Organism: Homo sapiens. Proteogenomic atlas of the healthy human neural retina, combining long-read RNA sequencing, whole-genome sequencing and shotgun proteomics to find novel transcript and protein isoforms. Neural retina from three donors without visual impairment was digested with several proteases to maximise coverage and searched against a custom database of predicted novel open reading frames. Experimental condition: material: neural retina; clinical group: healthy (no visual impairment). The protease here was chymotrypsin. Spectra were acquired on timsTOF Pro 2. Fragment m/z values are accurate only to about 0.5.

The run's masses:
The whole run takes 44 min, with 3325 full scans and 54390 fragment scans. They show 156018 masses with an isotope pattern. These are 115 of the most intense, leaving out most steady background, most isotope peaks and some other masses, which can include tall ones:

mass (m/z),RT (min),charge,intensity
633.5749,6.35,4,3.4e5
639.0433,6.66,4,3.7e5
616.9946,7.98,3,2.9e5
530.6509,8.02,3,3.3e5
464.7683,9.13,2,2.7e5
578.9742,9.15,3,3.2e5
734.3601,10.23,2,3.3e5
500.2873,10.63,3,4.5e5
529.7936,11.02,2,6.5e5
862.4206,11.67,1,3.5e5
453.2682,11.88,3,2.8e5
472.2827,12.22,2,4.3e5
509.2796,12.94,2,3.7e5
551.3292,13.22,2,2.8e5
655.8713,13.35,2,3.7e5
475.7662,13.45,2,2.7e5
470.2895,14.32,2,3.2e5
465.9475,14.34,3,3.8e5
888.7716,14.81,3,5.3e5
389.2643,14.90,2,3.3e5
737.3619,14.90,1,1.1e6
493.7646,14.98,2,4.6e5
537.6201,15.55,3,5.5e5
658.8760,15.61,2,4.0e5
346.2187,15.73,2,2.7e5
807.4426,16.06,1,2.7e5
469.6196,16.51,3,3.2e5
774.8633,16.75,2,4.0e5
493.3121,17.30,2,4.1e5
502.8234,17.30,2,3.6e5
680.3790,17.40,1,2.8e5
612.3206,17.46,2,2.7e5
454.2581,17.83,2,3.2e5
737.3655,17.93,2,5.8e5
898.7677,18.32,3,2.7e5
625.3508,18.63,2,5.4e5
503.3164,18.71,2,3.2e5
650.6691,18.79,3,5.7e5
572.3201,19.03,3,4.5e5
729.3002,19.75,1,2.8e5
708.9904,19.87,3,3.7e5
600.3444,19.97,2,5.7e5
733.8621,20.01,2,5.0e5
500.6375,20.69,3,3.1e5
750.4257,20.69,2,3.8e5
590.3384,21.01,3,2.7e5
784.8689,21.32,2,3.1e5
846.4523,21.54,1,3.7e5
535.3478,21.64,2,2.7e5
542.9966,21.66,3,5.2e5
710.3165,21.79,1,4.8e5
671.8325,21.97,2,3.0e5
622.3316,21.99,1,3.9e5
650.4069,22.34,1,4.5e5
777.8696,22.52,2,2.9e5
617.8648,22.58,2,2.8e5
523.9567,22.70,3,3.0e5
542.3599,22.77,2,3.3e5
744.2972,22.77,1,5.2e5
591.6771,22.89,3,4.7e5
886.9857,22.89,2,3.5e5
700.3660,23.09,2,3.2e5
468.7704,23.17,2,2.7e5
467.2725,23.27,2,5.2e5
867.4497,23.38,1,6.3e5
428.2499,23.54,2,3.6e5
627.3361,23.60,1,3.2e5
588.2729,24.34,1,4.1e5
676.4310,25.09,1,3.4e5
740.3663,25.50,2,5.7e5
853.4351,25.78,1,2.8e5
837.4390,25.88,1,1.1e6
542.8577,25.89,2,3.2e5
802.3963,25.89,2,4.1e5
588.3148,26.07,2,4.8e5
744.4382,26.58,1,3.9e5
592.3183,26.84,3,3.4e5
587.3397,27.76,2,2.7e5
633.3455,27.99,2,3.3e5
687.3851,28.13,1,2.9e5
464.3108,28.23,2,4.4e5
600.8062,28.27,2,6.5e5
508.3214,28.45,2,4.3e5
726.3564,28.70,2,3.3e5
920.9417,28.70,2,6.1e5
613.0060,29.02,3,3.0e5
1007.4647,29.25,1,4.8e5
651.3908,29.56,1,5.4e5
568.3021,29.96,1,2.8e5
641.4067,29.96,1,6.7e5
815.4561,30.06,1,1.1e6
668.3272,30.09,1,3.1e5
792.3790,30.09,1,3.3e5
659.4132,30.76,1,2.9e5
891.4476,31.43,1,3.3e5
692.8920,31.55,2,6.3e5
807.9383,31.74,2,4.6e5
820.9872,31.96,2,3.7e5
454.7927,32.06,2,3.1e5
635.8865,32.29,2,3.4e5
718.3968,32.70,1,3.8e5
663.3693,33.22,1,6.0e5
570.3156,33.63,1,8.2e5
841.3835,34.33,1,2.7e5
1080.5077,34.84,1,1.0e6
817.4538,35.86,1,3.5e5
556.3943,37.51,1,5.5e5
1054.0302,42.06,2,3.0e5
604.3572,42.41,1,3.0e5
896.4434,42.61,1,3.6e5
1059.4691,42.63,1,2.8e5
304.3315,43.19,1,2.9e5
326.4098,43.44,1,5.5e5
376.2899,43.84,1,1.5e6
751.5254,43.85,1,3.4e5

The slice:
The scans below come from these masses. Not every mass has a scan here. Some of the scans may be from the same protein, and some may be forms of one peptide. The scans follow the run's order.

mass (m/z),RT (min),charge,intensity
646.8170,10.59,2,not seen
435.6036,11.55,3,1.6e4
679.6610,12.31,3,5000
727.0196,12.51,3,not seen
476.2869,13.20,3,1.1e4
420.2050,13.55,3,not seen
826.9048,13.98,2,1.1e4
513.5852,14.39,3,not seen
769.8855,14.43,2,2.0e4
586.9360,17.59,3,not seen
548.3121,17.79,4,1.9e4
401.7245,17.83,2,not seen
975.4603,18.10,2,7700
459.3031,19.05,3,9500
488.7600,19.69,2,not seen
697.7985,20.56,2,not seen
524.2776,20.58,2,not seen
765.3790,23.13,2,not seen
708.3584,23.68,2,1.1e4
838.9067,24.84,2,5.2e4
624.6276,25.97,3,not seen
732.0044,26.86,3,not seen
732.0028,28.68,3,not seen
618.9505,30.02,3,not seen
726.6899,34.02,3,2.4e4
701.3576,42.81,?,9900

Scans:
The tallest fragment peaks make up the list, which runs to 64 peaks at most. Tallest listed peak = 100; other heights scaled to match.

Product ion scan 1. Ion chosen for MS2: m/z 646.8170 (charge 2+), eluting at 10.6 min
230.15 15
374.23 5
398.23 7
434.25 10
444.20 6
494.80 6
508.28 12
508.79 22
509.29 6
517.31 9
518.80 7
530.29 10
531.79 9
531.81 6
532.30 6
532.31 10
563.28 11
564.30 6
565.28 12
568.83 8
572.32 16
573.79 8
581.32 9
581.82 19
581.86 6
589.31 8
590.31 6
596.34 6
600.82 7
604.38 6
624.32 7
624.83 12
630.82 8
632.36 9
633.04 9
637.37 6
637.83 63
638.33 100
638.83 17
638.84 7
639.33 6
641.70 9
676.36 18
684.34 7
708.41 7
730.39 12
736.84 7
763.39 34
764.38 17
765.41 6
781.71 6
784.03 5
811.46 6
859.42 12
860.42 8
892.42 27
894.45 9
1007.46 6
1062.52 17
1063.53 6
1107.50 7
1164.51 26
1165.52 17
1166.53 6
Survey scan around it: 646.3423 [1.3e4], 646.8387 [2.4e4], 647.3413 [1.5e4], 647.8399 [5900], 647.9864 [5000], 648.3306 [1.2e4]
Interpretation: KGTNESLERQM (near certain)
Protein: Vimentin (VIM, P08670)
Assignments: {"y3": 434.25, "y4": 563.28, "y5": 676.36, "y6": 763.39, "y7": 892.42, "y9": 1107.50, "y10": 1164.51, "b5": 530.29, "b7": 730.39, "b8": 859.42, "b9(2+)": 508.28, "b10(2+)": 572.32, "a6": 589.31, "prec-H2O(2+)": 637.83, "y4 isotope": 564.30, "y6 isotope": 764.38, "b8 isotope": 860.42, "y10 isotope": 1165.52}

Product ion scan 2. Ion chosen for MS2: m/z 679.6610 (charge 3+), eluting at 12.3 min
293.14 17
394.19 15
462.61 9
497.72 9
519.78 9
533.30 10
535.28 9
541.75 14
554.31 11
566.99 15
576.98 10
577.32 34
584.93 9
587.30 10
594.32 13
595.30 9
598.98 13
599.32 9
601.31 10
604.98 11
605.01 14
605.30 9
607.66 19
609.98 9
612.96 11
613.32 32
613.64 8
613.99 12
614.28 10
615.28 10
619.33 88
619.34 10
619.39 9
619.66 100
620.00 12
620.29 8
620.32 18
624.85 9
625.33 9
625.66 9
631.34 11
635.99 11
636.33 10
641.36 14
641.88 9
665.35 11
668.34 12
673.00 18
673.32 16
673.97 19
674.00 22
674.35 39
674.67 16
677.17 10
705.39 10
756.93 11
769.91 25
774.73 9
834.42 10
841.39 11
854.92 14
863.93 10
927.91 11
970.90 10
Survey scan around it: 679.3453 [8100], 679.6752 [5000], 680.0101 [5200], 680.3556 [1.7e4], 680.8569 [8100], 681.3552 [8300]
Interpretation: NRNNDALRQAKQESTEY (near certain)
Protein: Vimentin (VIM, P08670)
Assignments: {"y10(2+)": 620.32, "y11(2+)": 677.17, "b9(2+)": 541.75, "b10(2+)": 577.32, "b11(2+)": 641.36, "b12(2+)": 705.39, "b15(2+)": 863.93, "b16(3+)": 619.66, "y2-H2O": 293.14, "y3-H2O": 394.19, "y13(2+) or b13(2+)": 769.91, "prec-H2O(3+)": 673.97}

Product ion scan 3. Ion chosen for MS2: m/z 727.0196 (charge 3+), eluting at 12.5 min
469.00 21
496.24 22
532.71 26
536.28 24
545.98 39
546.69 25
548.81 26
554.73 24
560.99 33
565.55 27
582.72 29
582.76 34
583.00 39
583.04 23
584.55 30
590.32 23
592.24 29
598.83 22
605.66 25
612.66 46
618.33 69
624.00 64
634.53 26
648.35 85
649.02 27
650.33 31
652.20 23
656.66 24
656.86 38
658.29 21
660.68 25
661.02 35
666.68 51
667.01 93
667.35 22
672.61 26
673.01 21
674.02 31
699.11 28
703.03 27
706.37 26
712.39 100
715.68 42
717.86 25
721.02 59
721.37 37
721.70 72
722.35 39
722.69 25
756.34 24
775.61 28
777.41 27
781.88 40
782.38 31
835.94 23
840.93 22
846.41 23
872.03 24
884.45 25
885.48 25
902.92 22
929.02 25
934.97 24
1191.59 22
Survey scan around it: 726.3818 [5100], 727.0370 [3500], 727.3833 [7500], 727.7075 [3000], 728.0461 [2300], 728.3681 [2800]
Relative to scan 2, the neutral mass is about 142.08 Da heavier. Shifted by that mass, divided by the ion's charge: scan 2's b9(2+) to 612.66 (b11(2+) here), b10(2+) to 648.35 (b12(2+) here), b15(2+) to 934.97 (b17(2+) here), b16(3+) to 667.01 (b18(3+) here).
Interpretation: AANRNNDALRQAKQESTEY (very likely)
Protein: Vimentin (VIM, P08670)
Assignments: {"b10(2+)": 548.81, "b11(2+)": 612.66, "b12(2+)": 648.35, "b15(2+)": 840.93, "b17(2+)": 934.97, "b17(3+)": 624.00, "b18(3+)": 667.01, "y12(2+) or b13(2+)": 712.39, "y6 or b7": 756.34, "y7 or b16(2+)": 884.45, "prec-H2O(3+)": 721.02}

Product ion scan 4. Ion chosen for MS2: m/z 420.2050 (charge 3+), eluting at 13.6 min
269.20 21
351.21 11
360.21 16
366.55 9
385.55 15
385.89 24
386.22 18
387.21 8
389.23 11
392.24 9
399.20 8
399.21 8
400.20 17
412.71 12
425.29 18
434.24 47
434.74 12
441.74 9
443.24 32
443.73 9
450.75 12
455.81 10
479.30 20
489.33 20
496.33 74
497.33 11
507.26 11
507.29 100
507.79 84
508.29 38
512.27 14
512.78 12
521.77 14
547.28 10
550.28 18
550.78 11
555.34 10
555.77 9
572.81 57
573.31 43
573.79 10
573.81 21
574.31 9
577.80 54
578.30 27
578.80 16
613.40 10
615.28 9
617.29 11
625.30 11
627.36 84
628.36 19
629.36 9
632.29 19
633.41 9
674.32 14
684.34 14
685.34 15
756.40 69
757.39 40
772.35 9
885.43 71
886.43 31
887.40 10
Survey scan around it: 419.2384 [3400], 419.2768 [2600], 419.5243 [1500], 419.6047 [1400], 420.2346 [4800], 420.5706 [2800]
Interpretation: NMKEEMARHL (near certain)
Protein: Vimentin (VIM, P08670)
Assignments: {"y2": 269.20, "y3": 425.29, "y4": 496.33, "y5": 627.36, "y6": 756.40, "y7": 885.43, "y7(2+)": 443.24, "y8(2+)": 507.29, "y9(2+)": 572.81, "b5": 632.29, "y4-NH3": 479.30, "y4 isotope": 497.33, "y5 isotope": 628.36, "b5 isotope": 633.41, "y6 isotope": 757.39, "y7 isotope": 886.43}

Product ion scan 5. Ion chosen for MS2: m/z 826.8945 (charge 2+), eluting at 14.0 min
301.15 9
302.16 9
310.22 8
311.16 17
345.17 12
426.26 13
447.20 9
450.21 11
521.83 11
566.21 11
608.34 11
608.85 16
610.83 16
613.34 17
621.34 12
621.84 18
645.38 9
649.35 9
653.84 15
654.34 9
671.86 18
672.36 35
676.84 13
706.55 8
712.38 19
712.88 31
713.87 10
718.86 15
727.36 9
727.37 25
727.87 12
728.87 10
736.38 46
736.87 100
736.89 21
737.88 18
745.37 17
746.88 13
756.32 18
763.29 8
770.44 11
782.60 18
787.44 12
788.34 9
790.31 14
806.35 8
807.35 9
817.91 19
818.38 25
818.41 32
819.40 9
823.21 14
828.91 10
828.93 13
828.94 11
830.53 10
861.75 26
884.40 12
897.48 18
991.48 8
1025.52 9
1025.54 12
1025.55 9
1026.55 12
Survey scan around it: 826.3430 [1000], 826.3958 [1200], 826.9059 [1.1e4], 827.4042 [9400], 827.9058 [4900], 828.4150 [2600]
Interpretation: NDALRQAKQESTEY (near certain)
Protein: Vimentin (VIM, P08670)
Assignments: {"y2": 311.16, "y6": 756.32, "y7": 884.40, "b3": 301.15, "b8": 897.48, "b9": 1025.54, "b13(2+)": 736.38, "prec-H2O(2+)": 817.91}

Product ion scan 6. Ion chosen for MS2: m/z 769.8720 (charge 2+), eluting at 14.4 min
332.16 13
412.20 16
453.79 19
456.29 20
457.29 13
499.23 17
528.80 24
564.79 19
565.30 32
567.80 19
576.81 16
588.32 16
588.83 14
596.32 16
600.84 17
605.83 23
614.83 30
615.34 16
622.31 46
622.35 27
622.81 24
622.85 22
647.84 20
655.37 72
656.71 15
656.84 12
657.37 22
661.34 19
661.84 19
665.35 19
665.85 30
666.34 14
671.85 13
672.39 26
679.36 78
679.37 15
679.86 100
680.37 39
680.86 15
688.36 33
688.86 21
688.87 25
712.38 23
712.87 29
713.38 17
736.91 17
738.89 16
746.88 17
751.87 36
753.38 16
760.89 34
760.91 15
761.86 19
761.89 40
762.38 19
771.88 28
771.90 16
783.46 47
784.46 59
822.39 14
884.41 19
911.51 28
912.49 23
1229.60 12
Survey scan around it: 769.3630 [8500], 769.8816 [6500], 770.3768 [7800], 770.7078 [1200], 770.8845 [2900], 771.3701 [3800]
Against scan 5, the neutral mass is about 114.05 Da lighter. The peaks in common include scan 5's y7. Moved by the same mass, divided by the ion's charge: that scan's b8 to 783.46 (b7 here), b9 to 911.51 (b8 here), b13(2+) to 679.36 (b12(2+) here).
Interpretation: DALRQAKQESTEY (near certain)
Protein: Vimentin (VIM, P08670)
Assignments: {"y3": 412.20, "y4": 499.23, "y7": 884.41, "y12(2+)": 712.38, "b4": 456.29, "b6": 655.37, "b7": 783.46, "b8": 911.51, "b12(2+)": 679.36, "prec-H2O(2+)": 760.89}

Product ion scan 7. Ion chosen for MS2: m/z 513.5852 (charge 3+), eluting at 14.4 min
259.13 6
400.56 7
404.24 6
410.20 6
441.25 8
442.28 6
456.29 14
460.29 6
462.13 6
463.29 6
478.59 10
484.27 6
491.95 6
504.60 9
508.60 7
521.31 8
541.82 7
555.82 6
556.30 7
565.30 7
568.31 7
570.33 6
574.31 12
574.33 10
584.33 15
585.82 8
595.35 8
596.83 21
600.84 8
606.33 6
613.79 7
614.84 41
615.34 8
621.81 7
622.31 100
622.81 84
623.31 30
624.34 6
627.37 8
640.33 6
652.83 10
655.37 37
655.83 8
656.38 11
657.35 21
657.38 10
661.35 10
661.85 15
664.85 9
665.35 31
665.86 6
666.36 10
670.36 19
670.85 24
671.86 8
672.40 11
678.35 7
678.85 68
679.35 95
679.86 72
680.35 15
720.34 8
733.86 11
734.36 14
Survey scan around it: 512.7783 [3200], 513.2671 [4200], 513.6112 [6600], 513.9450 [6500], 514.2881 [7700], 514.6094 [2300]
Interpretation: DALRQAKQESTEY (likely)
Protein: Vimentin (VIM, P08670), if the peptide is right
Assignments: {"y8(2+)": 478.59, "b5": 584.33, "b6": 655.37, "b11(2+)": 614.84, "b12(2+)": 679.35, "b12-H2O(2+)": 670.36, "b4 or b8(2+)": 456.29}

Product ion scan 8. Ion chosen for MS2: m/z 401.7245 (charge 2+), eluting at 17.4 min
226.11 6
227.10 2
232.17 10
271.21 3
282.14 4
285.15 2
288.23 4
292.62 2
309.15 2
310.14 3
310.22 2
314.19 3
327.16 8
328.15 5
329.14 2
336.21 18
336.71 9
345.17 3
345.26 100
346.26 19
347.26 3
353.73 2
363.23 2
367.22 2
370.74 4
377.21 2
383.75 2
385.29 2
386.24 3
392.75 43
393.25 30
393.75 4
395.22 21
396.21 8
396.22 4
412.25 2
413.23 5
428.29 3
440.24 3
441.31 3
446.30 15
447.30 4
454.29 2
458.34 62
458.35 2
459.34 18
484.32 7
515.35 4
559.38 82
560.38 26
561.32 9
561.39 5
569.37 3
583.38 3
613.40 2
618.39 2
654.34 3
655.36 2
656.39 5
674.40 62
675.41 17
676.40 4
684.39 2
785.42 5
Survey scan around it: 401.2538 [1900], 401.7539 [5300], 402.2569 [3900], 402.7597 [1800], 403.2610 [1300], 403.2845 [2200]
Interpretation: QDTIGRL (near certain)
Protein: Vimentin (VIM, P08670)
Assignments: {"y2": 288.23, "y3": 345.26, "y4": 458.34, "y5": 559.38, "y6": 674.40, "b5": 515.35, "b6(2+)": 336.21, "y6-H2O": 656.39, "b2-H2O": 226.11, "b3-H2O": 327.16, "b4-H2O": 440.24, "b6-NH3": 654.34, "prec-H2O(2+)": 392.75, "y5 isotope": 560.38, "y6 isotope": 675.41}

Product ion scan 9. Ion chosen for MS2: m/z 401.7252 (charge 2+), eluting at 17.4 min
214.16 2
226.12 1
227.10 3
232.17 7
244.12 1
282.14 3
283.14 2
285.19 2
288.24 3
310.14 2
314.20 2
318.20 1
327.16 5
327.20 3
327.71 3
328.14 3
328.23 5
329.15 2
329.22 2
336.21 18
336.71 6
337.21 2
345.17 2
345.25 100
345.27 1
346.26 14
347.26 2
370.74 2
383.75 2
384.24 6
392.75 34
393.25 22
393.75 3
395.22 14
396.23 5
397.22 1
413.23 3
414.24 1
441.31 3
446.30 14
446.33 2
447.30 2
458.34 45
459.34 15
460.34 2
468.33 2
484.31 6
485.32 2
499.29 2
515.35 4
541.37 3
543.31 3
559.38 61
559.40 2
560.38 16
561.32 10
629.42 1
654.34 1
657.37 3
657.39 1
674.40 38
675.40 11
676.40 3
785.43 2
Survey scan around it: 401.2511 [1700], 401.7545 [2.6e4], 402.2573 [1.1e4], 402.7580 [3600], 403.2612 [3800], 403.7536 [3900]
The same precursor as scan 8 and at about the same time. Shared peaks include scan 8's b5, b6(2+), y2, y3, y4, y5 and y6.
Interpretation: QDTIGRL (very likely)
Protein: Vimentin (VIM, P08670)
Assignments: {"y2": 288.24, "y3": 345.25, "y4": 458.34, "y5": 559.38, "y6": 674.40, "b5": 515.35, "b6(2+)": 336.21, "y5-H2O": 541.37, "y6-NH3": 657.37, "b2-NH3": 227.10, "prec-H2O(2+)": 392.75, "y4 isotope": 459.34, "y6 isotope": 675.40}

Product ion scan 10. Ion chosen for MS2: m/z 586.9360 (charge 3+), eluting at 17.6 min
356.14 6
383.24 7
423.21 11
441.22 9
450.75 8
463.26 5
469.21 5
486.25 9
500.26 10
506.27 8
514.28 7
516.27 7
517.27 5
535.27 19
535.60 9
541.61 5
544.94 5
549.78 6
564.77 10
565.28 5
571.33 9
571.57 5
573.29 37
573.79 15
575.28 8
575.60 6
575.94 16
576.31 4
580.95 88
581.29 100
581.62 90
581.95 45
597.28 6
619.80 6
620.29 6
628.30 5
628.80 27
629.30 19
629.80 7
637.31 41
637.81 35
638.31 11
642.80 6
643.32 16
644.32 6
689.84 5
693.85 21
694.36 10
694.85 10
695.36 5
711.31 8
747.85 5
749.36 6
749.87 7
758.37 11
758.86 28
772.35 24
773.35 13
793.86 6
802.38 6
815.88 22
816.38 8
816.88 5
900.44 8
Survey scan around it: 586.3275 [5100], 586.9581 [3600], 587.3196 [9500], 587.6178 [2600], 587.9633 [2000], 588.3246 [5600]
Interpretation: QDEIQNMKEEMARH (near certain)
Protein: Vimentin (VIM, P08670)
Assignments: {"y3": 383.24, "y4": 514.28, "y5": 643.32, "y6": 772.35, "y7": 900.44, "y7(2+)": 450.75, "y8(2+)": 516.27, "y9(2+)": 573.29, "y10(2+)": 637.31, "y11(2+)": 693.85, "y12(2+)": 758.37, "y13(2+)": 815.88, "b4": 486.25, "b13(2+)": 802.38, "b3-NH3": 356.14, "b4-NH3": 469.21, "b5-NH3": 597.28, "b6-NH3": 711.31, "prec-H2O(3+)": 581.29, "y5 isotope": 644.32, "y6 isotope": 773.35}

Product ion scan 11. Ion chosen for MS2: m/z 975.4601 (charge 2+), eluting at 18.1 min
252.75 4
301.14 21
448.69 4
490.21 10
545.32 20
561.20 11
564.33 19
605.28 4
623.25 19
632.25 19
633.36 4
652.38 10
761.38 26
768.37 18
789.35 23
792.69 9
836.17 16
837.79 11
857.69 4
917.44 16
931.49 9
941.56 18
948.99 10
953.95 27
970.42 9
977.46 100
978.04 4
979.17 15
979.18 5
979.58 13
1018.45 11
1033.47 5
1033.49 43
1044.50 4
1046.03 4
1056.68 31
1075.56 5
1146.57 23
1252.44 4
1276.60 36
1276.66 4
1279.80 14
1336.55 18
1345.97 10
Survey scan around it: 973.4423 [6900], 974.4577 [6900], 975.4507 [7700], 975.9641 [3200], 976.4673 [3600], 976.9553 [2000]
Interpretation: TC(cam)EVDALKGTNESLERQ (near certain)
Protein: Vimentin (VIM, P08670)
Assignments: {"y4": 545.32, "y5": 632.25, "y6": 761.38, "y9": 1033.49, "b4": 490.21, "b5": 605.28, "b7": 789.35, "b8": 917.44, "b10": 1075.56, "y15-H2O(2+)": 836.17, "y5 isotope": 633.36}

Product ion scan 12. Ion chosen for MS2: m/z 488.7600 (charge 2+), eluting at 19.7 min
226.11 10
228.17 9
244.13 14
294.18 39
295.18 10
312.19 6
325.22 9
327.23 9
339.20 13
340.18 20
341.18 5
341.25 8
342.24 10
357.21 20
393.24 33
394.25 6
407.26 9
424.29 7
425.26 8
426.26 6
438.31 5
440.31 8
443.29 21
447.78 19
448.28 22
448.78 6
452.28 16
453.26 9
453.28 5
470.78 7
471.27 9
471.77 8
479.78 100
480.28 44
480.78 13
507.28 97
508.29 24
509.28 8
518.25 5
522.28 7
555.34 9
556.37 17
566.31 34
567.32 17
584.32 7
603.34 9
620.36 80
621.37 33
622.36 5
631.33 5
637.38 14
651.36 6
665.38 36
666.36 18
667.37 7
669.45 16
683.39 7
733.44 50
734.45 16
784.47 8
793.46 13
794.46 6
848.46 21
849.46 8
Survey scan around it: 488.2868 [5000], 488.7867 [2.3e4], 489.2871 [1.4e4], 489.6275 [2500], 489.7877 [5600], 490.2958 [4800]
Interpretation: QDLLNVKM(ox) (near certain)
Protein: Vimentin (VIM, P08670) (or a close relative)
Assignments: {"y2": 294.18, "y3": 393.24, "y4": 507.28, "y5": 620.36, "y6": 733.44, "y7": 848.46, "b2": 244.13, "b3": 357.21, "b5": 584.32, "b6": 683.39, "y5-NH3": 603.34, "b2-H2O": 226.11, "b3-H2O": 339.20, "b3-NH3": 340.18, "b4-H2O": 452.28, "b5-H2O": 566.31, "b6-H2O": 665.38, "b7-H2O": 793.46, "a5": 556.37, "prec-H2O(2+)": 479.78, "y3 isotope": 394.25, "y4 isotope": 508.29, "y5 isotope": 621.37, "y6 isotope": 734.45, "y7 isotope": 849.46}

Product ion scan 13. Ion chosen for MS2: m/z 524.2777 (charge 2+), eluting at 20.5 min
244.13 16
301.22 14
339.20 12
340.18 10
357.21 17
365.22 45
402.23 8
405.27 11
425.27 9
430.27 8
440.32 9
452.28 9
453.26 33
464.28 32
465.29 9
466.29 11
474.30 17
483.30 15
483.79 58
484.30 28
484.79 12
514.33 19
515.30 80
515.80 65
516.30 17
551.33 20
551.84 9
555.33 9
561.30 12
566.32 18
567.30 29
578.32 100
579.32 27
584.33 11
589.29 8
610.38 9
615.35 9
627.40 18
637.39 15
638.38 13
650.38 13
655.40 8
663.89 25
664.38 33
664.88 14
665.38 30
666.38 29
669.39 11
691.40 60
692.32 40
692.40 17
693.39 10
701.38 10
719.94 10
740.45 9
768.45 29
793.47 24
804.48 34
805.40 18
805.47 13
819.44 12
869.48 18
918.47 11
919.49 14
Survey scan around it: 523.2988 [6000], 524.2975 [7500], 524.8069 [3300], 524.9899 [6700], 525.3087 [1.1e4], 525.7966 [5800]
Relative to scan 12, this peptide measures about 71.04 Da heavier. The peaks in common include that scan's b2, b3 and b5. Moved by the same mass: that scan's y2 to 365.22 (y3 here), y3 to 464.28 (y4 here), y4 to 578.32 (y5 here), y5 to 691.40 (y6 here), y6 to 804.48 (y7 here).
Interpretation: QDLLNVKM(ox)A (near certain)
Protein: Vimentin (VIM, P08670) (or a close relative)
Assignments: {"y3": 365.22, "y4": 464.28, "y5": 578.32, "y6": 691.40, "y7": 804.48, "y8": 919.49, "b2": 244.13, "b3": 357.21, "b5": 584.33, "y5-NH3": 561.30, "b3-H2O": 339.20, "b4-H2O": 452.28, "b4-NH3": 453.26, "b5-H2O": 566.32, "b5-NH3": 567.30, "b7-H2O": 793.47, "prec-H2O(2+)": 515.30, "y4 isotope": 465.29, "y5 isotope": 579.32, "y7 isotope": 805.40}

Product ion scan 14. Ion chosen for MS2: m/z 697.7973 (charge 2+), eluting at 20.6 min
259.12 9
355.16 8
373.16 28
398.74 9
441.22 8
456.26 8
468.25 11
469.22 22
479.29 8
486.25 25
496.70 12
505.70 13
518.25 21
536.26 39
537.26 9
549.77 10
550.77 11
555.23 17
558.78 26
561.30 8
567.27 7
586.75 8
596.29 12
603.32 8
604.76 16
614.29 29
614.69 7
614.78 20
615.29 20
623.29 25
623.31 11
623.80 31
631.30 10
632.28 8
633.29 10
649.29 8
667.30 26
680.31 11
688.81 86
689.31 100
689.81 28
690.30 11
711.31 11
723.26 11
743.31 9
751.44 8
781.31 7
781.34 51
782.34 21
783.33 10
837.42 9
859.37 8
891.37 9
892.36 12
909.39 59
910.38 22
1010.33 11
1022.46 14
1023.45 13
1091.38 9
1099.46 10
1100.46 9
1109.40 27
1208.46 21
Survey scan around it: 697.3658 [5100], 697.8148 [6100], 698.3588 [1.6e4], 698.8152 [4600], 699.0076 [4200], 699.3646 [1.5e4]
Interpretation: QDEIQNMKEEM (near certain)
Protein: Vimentin (VIM, P08670)
Assignments: {"y4": 536.26, "y5": 667.30, "y6": 781.34, "y7": 909.39, "y8": 1022.46, "b3": 373.16, "b4": 486.25, "b5": 614.29, "b7": 859.37, "y4-H2O": 518.25, "y5-H2O": 649.29, "y7-H2O": 891.37, "y7-NH3": 892.36, "y9-H2O(2+)": 567.27, "b3-H2O": 355.16, "b4-H2O": 468.25, "b4-NH3": 469.22, "b5-H2O": 596.29, "b6-NH3": 711.31, "b9-NH3": 1099.46, "prec-H2O(2+)": 688.81, "y4 isotope": 537.26, "y6 isotope": 782.34, "y7 isotope": 910.38}

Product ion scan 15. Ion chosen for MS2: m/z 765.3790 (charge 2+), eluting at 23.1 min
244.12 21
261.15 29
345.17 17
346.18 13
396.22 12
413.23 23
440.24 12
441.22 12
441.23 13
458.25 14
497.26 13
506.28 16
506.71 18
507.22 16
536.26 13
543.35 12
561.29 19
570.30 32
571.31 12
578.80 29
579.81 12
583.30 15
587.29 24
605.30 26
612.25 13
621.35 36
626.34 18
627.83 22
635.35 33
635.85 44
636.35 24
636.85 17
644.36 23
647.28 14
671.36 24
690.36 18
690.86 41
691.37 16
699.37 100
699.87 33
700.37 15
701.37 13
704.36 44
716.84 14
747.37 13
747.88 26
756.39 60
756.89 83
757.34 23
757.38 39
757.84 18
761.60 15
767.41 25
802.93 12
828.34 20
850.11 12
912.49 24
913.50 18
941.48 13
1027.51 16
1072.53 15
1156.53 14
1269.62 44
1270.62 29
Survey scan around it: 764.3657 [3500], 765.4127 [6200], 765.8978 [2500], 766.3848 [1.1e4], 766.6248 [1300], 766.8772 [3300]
Interpretation: QDTIGRLQDEIQN (near certain)
Protein: Vimentin (VIM, P08670)
Assignments: {"y2": 261.15, "y9": 1072.53, "b2": 244.12, "b3": 345.17, "b4": 458.25, "b6": 671.36, "b8": 912.49, "b9": 1027.51, "b10": 1156.53, "b11": 1269.62, "b11(2+)": 635.35, "b12(2+)": 699.37, "b4-H2O": 440.24, "b4-NH3": 441.23, "b5-H2O": 497.26, "b7-NH3": 767.41, "prec-H2O(2+)": 756.39, "b8 isotope": 913.50, "b11 isotope": 1270.62}

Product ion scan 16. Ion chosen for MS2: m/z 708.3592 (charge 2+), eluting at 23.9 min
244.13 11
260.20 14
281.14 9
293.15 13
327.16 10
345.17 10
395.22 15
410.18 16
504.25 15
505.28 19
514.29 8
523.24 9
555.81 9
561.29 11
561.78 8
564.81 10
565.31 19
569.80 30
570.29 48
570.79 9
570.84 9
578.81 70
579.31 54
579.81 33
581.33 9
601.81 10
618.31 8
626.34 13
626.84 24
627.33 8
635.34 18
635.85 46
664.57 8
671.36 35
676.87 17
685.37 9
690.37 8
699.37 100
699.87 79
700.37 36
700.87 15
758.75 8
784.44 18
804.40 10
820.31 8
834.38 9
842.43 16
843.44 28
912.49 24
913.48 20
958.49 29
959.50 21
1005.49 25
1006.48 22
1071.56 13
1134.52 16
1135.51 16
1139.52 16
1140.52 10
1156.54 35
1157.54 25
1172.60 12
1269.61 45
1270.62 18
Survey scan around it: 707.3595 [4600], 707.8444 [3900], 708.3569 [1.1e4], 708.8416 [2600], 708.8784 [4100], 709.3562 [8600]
Relative to scan 15, the neutral mass is about 114.04 Da lighter. Recurring here: scan 15's b2, b3, b6, b8, b10 and b11. Shifted by that mass, divided by the ion's charge: that scan's b11(2+) to 578.81 (b10(2+) here), y9 to 958.49 (y8 here).
Interpretation: QDTIGRLQDEIQ (near certain)
Protein: Vimentin (VIM, P08670)
Assignments: {"y2": 260.20, "y4": 504.25, "y8": 958.49, "y9": 1071.56, "y10": 1172.60, "b2": 244.13, "b3": 345.17, "b6": 671.36, "b7": 784.44, "b8": 912.49, "b10": 1156.54, "b10(2+)": 578.81, "b11": 1269.61, "b3-H2O": 327.16, "b10-NH3": 1139.52, "b11(2+) or y11-H2O(2+)": 635.34, "prec-H2O(2+)": 699.37, "y8 isotope": 959.50, "b10-NH3 isotope": 1140.52, "b10 isotope": 1157.54}

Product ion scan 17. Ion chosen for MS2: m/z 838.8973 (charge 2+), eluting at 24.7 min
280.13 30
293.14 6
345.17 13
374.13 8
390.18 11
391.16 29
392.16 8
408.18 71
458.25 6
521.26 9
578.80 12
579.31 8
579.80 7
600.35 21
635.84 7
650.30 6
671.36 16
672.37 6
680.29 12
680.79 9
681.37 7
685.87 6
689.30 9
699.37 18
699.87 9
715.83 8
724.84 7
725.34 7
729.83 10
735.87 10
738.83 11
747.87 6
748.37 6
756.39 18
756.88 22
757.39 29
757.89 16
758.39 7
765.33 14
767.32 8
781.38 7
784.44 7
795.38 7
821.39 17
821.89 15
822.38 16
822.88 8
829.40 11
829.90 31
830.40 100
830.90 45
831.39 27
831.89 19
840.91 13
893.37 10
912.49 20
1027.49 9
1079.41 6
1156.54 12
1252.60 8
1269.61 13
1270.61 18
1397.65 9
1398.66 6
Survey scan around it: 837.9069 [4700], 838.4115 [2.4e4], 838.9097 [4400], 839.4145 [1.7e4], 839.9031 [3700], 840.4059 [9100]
Compared with scan 15, the neutral mass is about 147.04 Da heavier. Recurring here: scan 15's b3, b4, b6, b8, b9, b10, b11 and b12(2+). Shifted by that mass: that scan's y2 to 408.18 (y3 here).
Interpretation: QDTIGRLQDEIQNM(ox) (near certain)
Protein: Vimentin (VIM, P08670)
Assignments: {"y2": 280.13, "y3": 408.18, "y4": 521.26, "y5": 650.30, "y6": 765.33, "y7": 893.37, "b3": 345.17, "b4": 458.25, "b6": 671.36, "b7": 784.44, "b8": 912.49, "b9": 1027.49, "b10": 1156.54, "b10(2+)": 578.80, "b11": 1269.61, "b12": 1397.65, "b12(2+)": 699.37, "y3-H2O": 390.18, "y3-NH3": 391.16, "y6-NH3": 748.37, "b7-NH3": 767.32, "b11-NH3": 1252.60, "b13(2+) or a7": 756.39, "prec-H2O(2+)": 829.90, "y3-NH3 isotope": 392.16, "b6 isotope": 672.37, "b12 isotope": 1398.66}

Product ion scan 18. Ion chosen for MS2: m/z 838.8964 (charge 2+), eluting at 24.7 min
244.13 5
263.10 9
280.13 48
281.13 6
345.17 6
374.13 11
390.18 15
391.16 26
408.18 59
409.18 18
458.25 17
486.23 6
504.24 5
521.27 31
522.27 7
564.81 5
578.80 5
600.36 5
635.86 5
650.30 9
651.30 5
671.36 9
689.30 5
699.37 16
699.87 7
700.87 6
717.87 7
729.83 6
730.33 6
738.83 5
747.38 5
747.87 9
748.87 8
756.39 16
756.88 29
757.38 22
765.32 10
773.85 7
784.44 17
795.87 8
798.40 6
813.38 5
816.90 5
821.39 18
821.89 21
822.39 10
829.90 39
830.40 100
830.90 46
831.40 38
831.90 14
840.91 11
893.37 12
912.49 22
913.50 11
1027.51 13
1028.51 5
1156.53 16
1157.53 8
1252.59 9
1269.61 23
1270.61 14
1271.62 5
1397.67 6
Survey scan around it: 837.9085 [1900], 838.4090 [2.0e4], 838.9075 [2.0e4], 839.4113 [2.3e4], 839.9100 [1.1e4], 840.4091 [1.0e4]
The same precursor as scan 17 and at about the same time. The peaks in common include scan 17's b12, b12(2+), y2, y3, y4, y5, y6 and y7.
Interpretation: QDTIGRLQDEIQNM(ox) (near certain)
Protein: Vimentin (VIM, P08670)
Assignments: {"y2": 280.13, "y3": 408.18, "y4": 521.27, "y5": 650.30, "y6": 765.32, "y7": 893.37, "b2": 244.13, "b3": 345.17, "b4": 458.25, "b6": 671.36, "b7": 784.44, "b8": 912.49, "b9": 1027.51, "b10": 1156.53, "b10(2+)": 578.80, "b11": 1269.61, "b12": 1397.67, "b12(2+)": 699.37, "y2-NH3": 263.10, "y3-H2O": 390.18, "y3-NH3": 391.16, "y4-NH3": 504.24, "b11-NH3": 1252.59, "b13(2+) or a7": 756.39, "prec-H2O(2+)": 829.90, "y3 isotope": 409.18, "y4 isotope": 522.27, "b8 isotope": 913.50, "b9 isotope": 1028.51, "b10 isotope": 1157.53, "b11 isotope": 1270.61}

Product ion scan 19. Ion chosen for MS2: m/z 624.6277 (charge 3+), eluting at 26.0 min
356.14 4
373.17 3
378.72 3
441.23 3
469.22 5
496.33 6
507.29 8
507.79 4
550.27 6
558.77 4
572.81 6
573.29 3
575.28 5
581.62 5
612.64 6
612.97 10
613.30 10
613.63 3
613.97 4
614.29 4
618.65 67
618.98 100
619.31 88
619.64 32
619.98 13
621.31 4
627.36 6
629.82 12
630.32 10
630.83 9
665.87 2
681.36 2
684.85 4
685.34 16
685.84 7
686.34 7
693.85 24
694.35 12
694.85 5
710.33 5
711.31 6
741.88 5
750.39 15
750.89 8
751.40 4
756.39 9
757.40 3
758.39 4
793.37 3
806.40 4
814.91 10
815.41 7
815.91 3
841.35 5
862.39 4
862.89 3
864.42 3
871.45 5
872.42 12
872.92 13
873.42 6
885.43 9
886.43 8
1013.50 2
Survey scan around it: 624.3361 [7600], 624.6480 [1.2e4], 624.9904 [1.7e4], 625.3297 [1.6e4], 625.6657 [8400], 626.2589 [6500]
Relative to scan 10, this peptide measures about 113.08 Da heavier. Moved by the same mass: scan 10's y3 to 496.33 (y4 here), y4 to 627.36 (y5 here), y5 to 756.39 (y6 here), y6 to 885.43 (y7 here), y7 to 1013.50 (y8 here).
Interpretation: QDEIQNMKEEMARHL (near certain)
Protein: Vimentin (VIM, P08670)
Assignments: {"y4": 496.33, "y5": 627.36, "y6": 756.39, "y7": 885.43, "y8": 1013.50, "y8(2+)": 507.29, "y9(2+)": 572.81, "y10(2+)": 629.82, "y11(2+)": 693.85, "y12(2+)": 750.39, "y13(2+)": 814.91, "y14(2+)": 872.42, "b3": 373.17, "b6-H2O": 710.33, "prec-H2O(3+)": 618.98, "y6 isotope": 757.40}

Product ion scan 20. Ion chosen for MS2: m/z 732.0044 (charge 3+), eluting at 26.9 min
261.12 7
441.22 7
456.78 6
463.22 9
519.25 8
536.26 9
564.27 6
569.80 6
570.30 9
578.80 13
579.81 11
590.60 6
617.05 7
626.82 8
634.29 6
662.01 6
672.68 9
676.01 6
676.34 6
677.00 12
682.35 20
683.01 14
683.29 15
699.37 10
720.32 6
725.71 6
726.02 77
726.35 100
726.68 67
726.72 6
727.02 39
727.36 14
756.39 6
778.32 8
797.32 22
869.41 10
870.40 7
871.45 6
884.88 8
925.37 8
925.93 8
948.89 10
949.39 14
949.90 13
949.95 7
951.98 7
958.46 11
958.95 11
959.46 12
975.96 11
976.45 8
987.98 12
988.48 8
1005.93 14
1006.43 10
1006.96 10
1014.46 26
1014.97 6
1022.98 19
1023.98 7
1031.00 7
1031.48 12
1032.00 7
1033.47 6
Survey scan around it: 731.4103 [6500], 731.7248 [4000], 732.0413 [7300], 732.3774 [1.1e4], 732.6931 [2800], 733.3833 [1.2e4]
Relative to scan 17, the neutral mass is about 517.21 Da heavier. Shared peaks include scan 17's b10(2+) and b12(2+). Shifted by that mass: that scan's y2 to 797.32 (y6 here), y3 to 925.37 (y7 here).
Interpretation: QDTIGRLQDEIQNM(ox)KEEM (very likely)
Protein: Vimentin (VIM, P08670)
Assignments: {"y4": 536.26, "y6": 797.32, "y7": 925.37, "y7(2+)": 463.22, "y16(2+)": 975.96, "y17(2+)": 1033.47, "b8(2+)": 456.78, "b10(2+)": 578.80, "b12(2+)": 699.37, "b16(2+)": 958.95, "b17(2+)": 1022.98, "y2-H2O": 261.12, "y4-NH3": 519.25, "b4-NH3": 441.22, "prec-H2O(3+)": 726.35}

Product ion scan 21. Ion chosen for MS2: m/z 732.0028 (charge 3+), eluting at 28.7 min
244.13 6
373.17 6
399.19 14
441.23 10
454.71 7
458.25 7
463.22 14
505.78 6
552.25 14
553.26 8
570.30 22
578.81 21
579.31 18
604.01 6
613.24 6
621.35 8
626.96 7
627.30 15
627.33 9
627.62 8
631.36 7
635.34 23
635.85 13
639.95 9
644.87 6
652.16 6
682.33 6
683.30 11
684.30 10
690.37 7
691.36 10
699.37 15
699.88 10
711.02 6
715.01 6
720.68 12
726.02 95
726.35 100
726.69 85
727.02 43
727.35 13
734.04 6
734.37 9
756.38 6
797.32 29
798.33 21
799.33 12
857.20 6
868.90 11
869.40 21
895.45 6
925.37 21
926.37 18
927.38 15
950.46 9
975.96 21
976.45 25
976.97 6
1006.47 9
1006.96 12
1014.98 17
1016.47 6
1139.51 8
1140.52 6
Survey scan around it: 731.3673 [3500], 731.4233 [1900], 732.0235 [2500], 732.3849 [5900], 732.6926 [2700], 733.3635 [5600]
Same precursor as scan 20, but 2 min later. A modification may sit on another residue here, which would move the fragments between the two sites. Shared peaks include scan 20's b10(2+), b12(2+), y6, y7, y7(2+) and y16(2+).
Interpretation: QDTIGRLQDEIQNMKEEM(ox) (very likely)
Protein: Vimentin (VIM, P08670)
Assignments: {"y4": 552.25, "y5": 683.30, "y6": 797.32, "y6(2+)": 399.19, "y7": 925.37, "y7(2+)": 463.22, "y14(2+)": 868.90, "y16(2+)": 976.45, "b2": 244.13, "b4": 458.25, "b10(2+)": 578.81, "b11(2+)": 635.34, "b12(2+)": 699.37, "b16(2+)": 950.46, "b17(2+)": 1014.98, "b4-NH3": 441.23, "b8-NH3": 895.45, "b10-NH3": 1139.51, "b12-H2O(2+)": 690.37, "prec-H2O(3+)": 726.35, "b10-NH3 isotope": 1140.52}

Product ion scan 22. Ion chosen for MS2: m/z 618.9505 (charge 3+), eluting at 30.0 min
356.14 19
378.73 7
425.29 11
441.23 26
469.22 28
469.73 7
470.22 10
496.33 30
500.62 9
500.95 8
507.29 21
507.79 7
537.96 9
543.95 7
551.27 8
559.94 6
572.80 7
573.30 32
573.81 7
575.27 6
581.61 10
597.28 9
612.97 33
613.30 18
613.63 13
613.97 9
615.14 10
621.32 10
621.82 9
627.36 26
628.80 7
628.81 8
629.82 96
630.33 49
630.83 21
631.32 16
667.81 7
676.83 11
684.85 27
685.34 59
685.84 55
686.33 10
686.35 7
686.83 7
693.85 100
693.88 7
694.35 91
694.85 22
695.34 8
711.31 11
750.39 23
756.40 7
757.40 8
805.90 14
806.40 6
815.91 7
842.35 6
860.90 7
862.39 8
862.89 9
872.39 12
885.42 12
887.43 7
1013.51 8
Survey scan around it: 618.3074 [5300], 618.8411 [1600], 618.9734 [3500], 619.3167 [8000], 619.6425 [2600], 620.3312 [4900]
Against scan 19, this peptide measures about 17.03 Da lighter. Shared peaks include scan 19's y7, y8, y8(2+), y9(2+), y10(2+), y11(2+), y12(2+) and y14(2+). Shifted by that mass: that scan's b3 to 356.14.
Interpretation: (pyro)-QDEIQNMKEEMARHL (near certain)
Protein: Vimentin (VIM, P08670)
Assignments: {"y3": 425.29, "y4": 496.33, "y5": 627.36, "y6": 756.40, "y6(2+)": 378.73, "y7": 885.42, "y8": 1013.51, "y8(2+)": 507.29, "y9(2+)": 572.80, "y10(2+)": 629.82, "y11(2+)": 693.85, "y12(2+)": 750.39, "y12(3+)": 500.95, "y14(2+)": 872.39, "b3": 356.14, "b4": 469.22, "b5": 597.28, "b6": 711.31, "b7": 842.35, "b14(2+)": 862.39, "a4": 441.23, "prec-H2O(3+)": 612.97}

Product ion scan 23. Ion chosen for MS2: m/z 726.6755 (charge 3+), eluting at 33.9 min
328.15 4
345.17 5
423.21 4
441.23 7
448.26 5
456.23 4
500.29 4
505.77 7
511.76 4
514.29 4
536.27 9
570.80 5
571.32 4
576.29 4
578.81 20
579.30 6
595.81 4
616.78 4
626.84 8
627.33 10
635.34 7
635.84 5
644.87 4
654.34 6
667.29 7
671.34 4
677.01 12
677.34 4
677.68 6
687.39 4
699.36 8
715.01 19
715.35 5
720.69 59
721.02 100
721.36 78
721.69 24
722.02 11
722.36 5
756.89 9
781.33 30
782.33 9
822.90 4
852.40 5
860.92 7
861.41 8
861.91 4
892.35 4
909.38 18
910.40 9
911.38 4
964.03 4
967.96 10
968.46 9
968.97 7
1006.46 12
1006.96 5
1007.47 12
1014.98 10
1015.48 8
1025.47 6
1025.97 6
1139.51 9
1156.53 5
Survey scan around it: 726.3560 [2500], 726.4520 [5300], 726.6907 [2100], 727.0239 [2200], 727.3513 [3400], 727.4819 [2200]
Against scan 21, the neutral mass is about 15.98 Da lighter. Shared peaks include that scan's b10(2+), b11(2+), b12(2+) and b17(2+). Shifted by that mass, divided by the ion's charge: scan 21's y4 to 536.27, y5 to 667.29, y6 to 781.33, y7 to 909.38, y14(2+) to 860.92.
Interpretation: QDTIGRLQDEIQNMKEEM (near certain)
Protein: Vimentin (VIM, P08670)
Assignments: {"y4": 536.27, "y5": 667.29, "y6": 781.33, "y7": 909.38, "y9(2+)": 576.29, "y14(2+)": 860.92, "y16(2+)": 967.96, "y17(2+)": 1025.47, "b3": 345.17, "b6": 671.34, "b9(2+)": 514.29, "b10": 1156.53, "b10(2+)": 578.81, "b11(2+)": 635.34, "b12(2+)": 699.36, "b17(2+)": 1014.98, "b17(3+)": 677.01, "y7-NH3": 892.35, "b3-NH3": 328.15, "b4-NH3": 441.23, "b6-NH3": 654.34, "b10-NH3": 1139.51, "b17-NH3(2+) or b17-H2O(2+)": 1006.46, "prec-H2O(3+)": 721.02, "y6 isotope": 782.33, "y7 isotope": 910.40}

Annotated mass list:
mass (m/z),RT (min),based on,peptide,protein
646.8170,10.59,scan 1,KGTNESLERQM,VIM
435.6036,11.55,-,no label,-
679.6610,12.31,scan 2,NRNNDALRQAKQESTEY,VIM
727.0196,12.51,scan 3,AANRNNDALRQAKQESTEY,VIM
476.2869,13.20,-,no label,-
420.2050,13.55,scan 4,NMKEEMARHL,VIM
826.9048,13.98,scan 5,NDALRQAKQESTEY,VIM
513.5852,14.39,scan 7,DALRQAKQESTEY (uncertain),"VIM, if the peptide is right"
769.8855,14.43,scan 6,DALRQAKQESTEY,VIM
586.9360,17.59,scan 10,QDEIQNMKEEMARH,VIM
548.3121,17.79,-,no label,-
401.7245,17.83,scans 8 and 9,QDTIGRL,VIM
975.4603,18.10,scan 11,TC(cam)EVDALKGTNESLERQ,VIM
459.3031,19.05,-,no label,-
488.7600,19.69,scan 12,QDLLNVKM(ox),VIM (or a close relative)
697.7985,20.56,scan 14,QDEIQNMKEEM,VIM
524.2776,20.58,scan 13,QDLLNVKM(ox)A,VIM (or a close relative)
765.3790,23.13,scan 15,QDTIGRLQDEIQN,VIM
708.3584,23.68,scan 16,QDTIGRLQDEIQ,VIM
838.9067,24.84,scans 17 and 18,QDTIGRLQDEIQNM(ox),VIM
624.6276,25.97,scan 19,QDEIQNMKEEMARHL,VIM
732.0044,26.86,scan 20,QDTIGRLQDEIQNM(ox)KEEM,VIM
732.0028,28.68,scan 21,QDTIGRLQDEIQNMKEEM(ox),VIM
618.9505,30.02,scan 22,(pyro)-QDEIQNMKEEMARHL,VIM
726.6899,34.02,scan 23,QDTIGRLQDEIQNMKEEM,VIM
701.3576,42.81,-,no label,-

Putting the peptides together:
- Scans 1, 2, 3, 4, 5, 6, 8, 9, 10, 11, 12, 13, 14, 15, 16, 17, 18, 19, 20, 21, 22 and 23: 17 peptides of Vimentin (VIM, P08670). These scans cover residues 301-319, 327-344, 359-380 and 384-392 of its 466 residues. 2 of the peptides could also come from a close relative. Scan 7 may belong here too.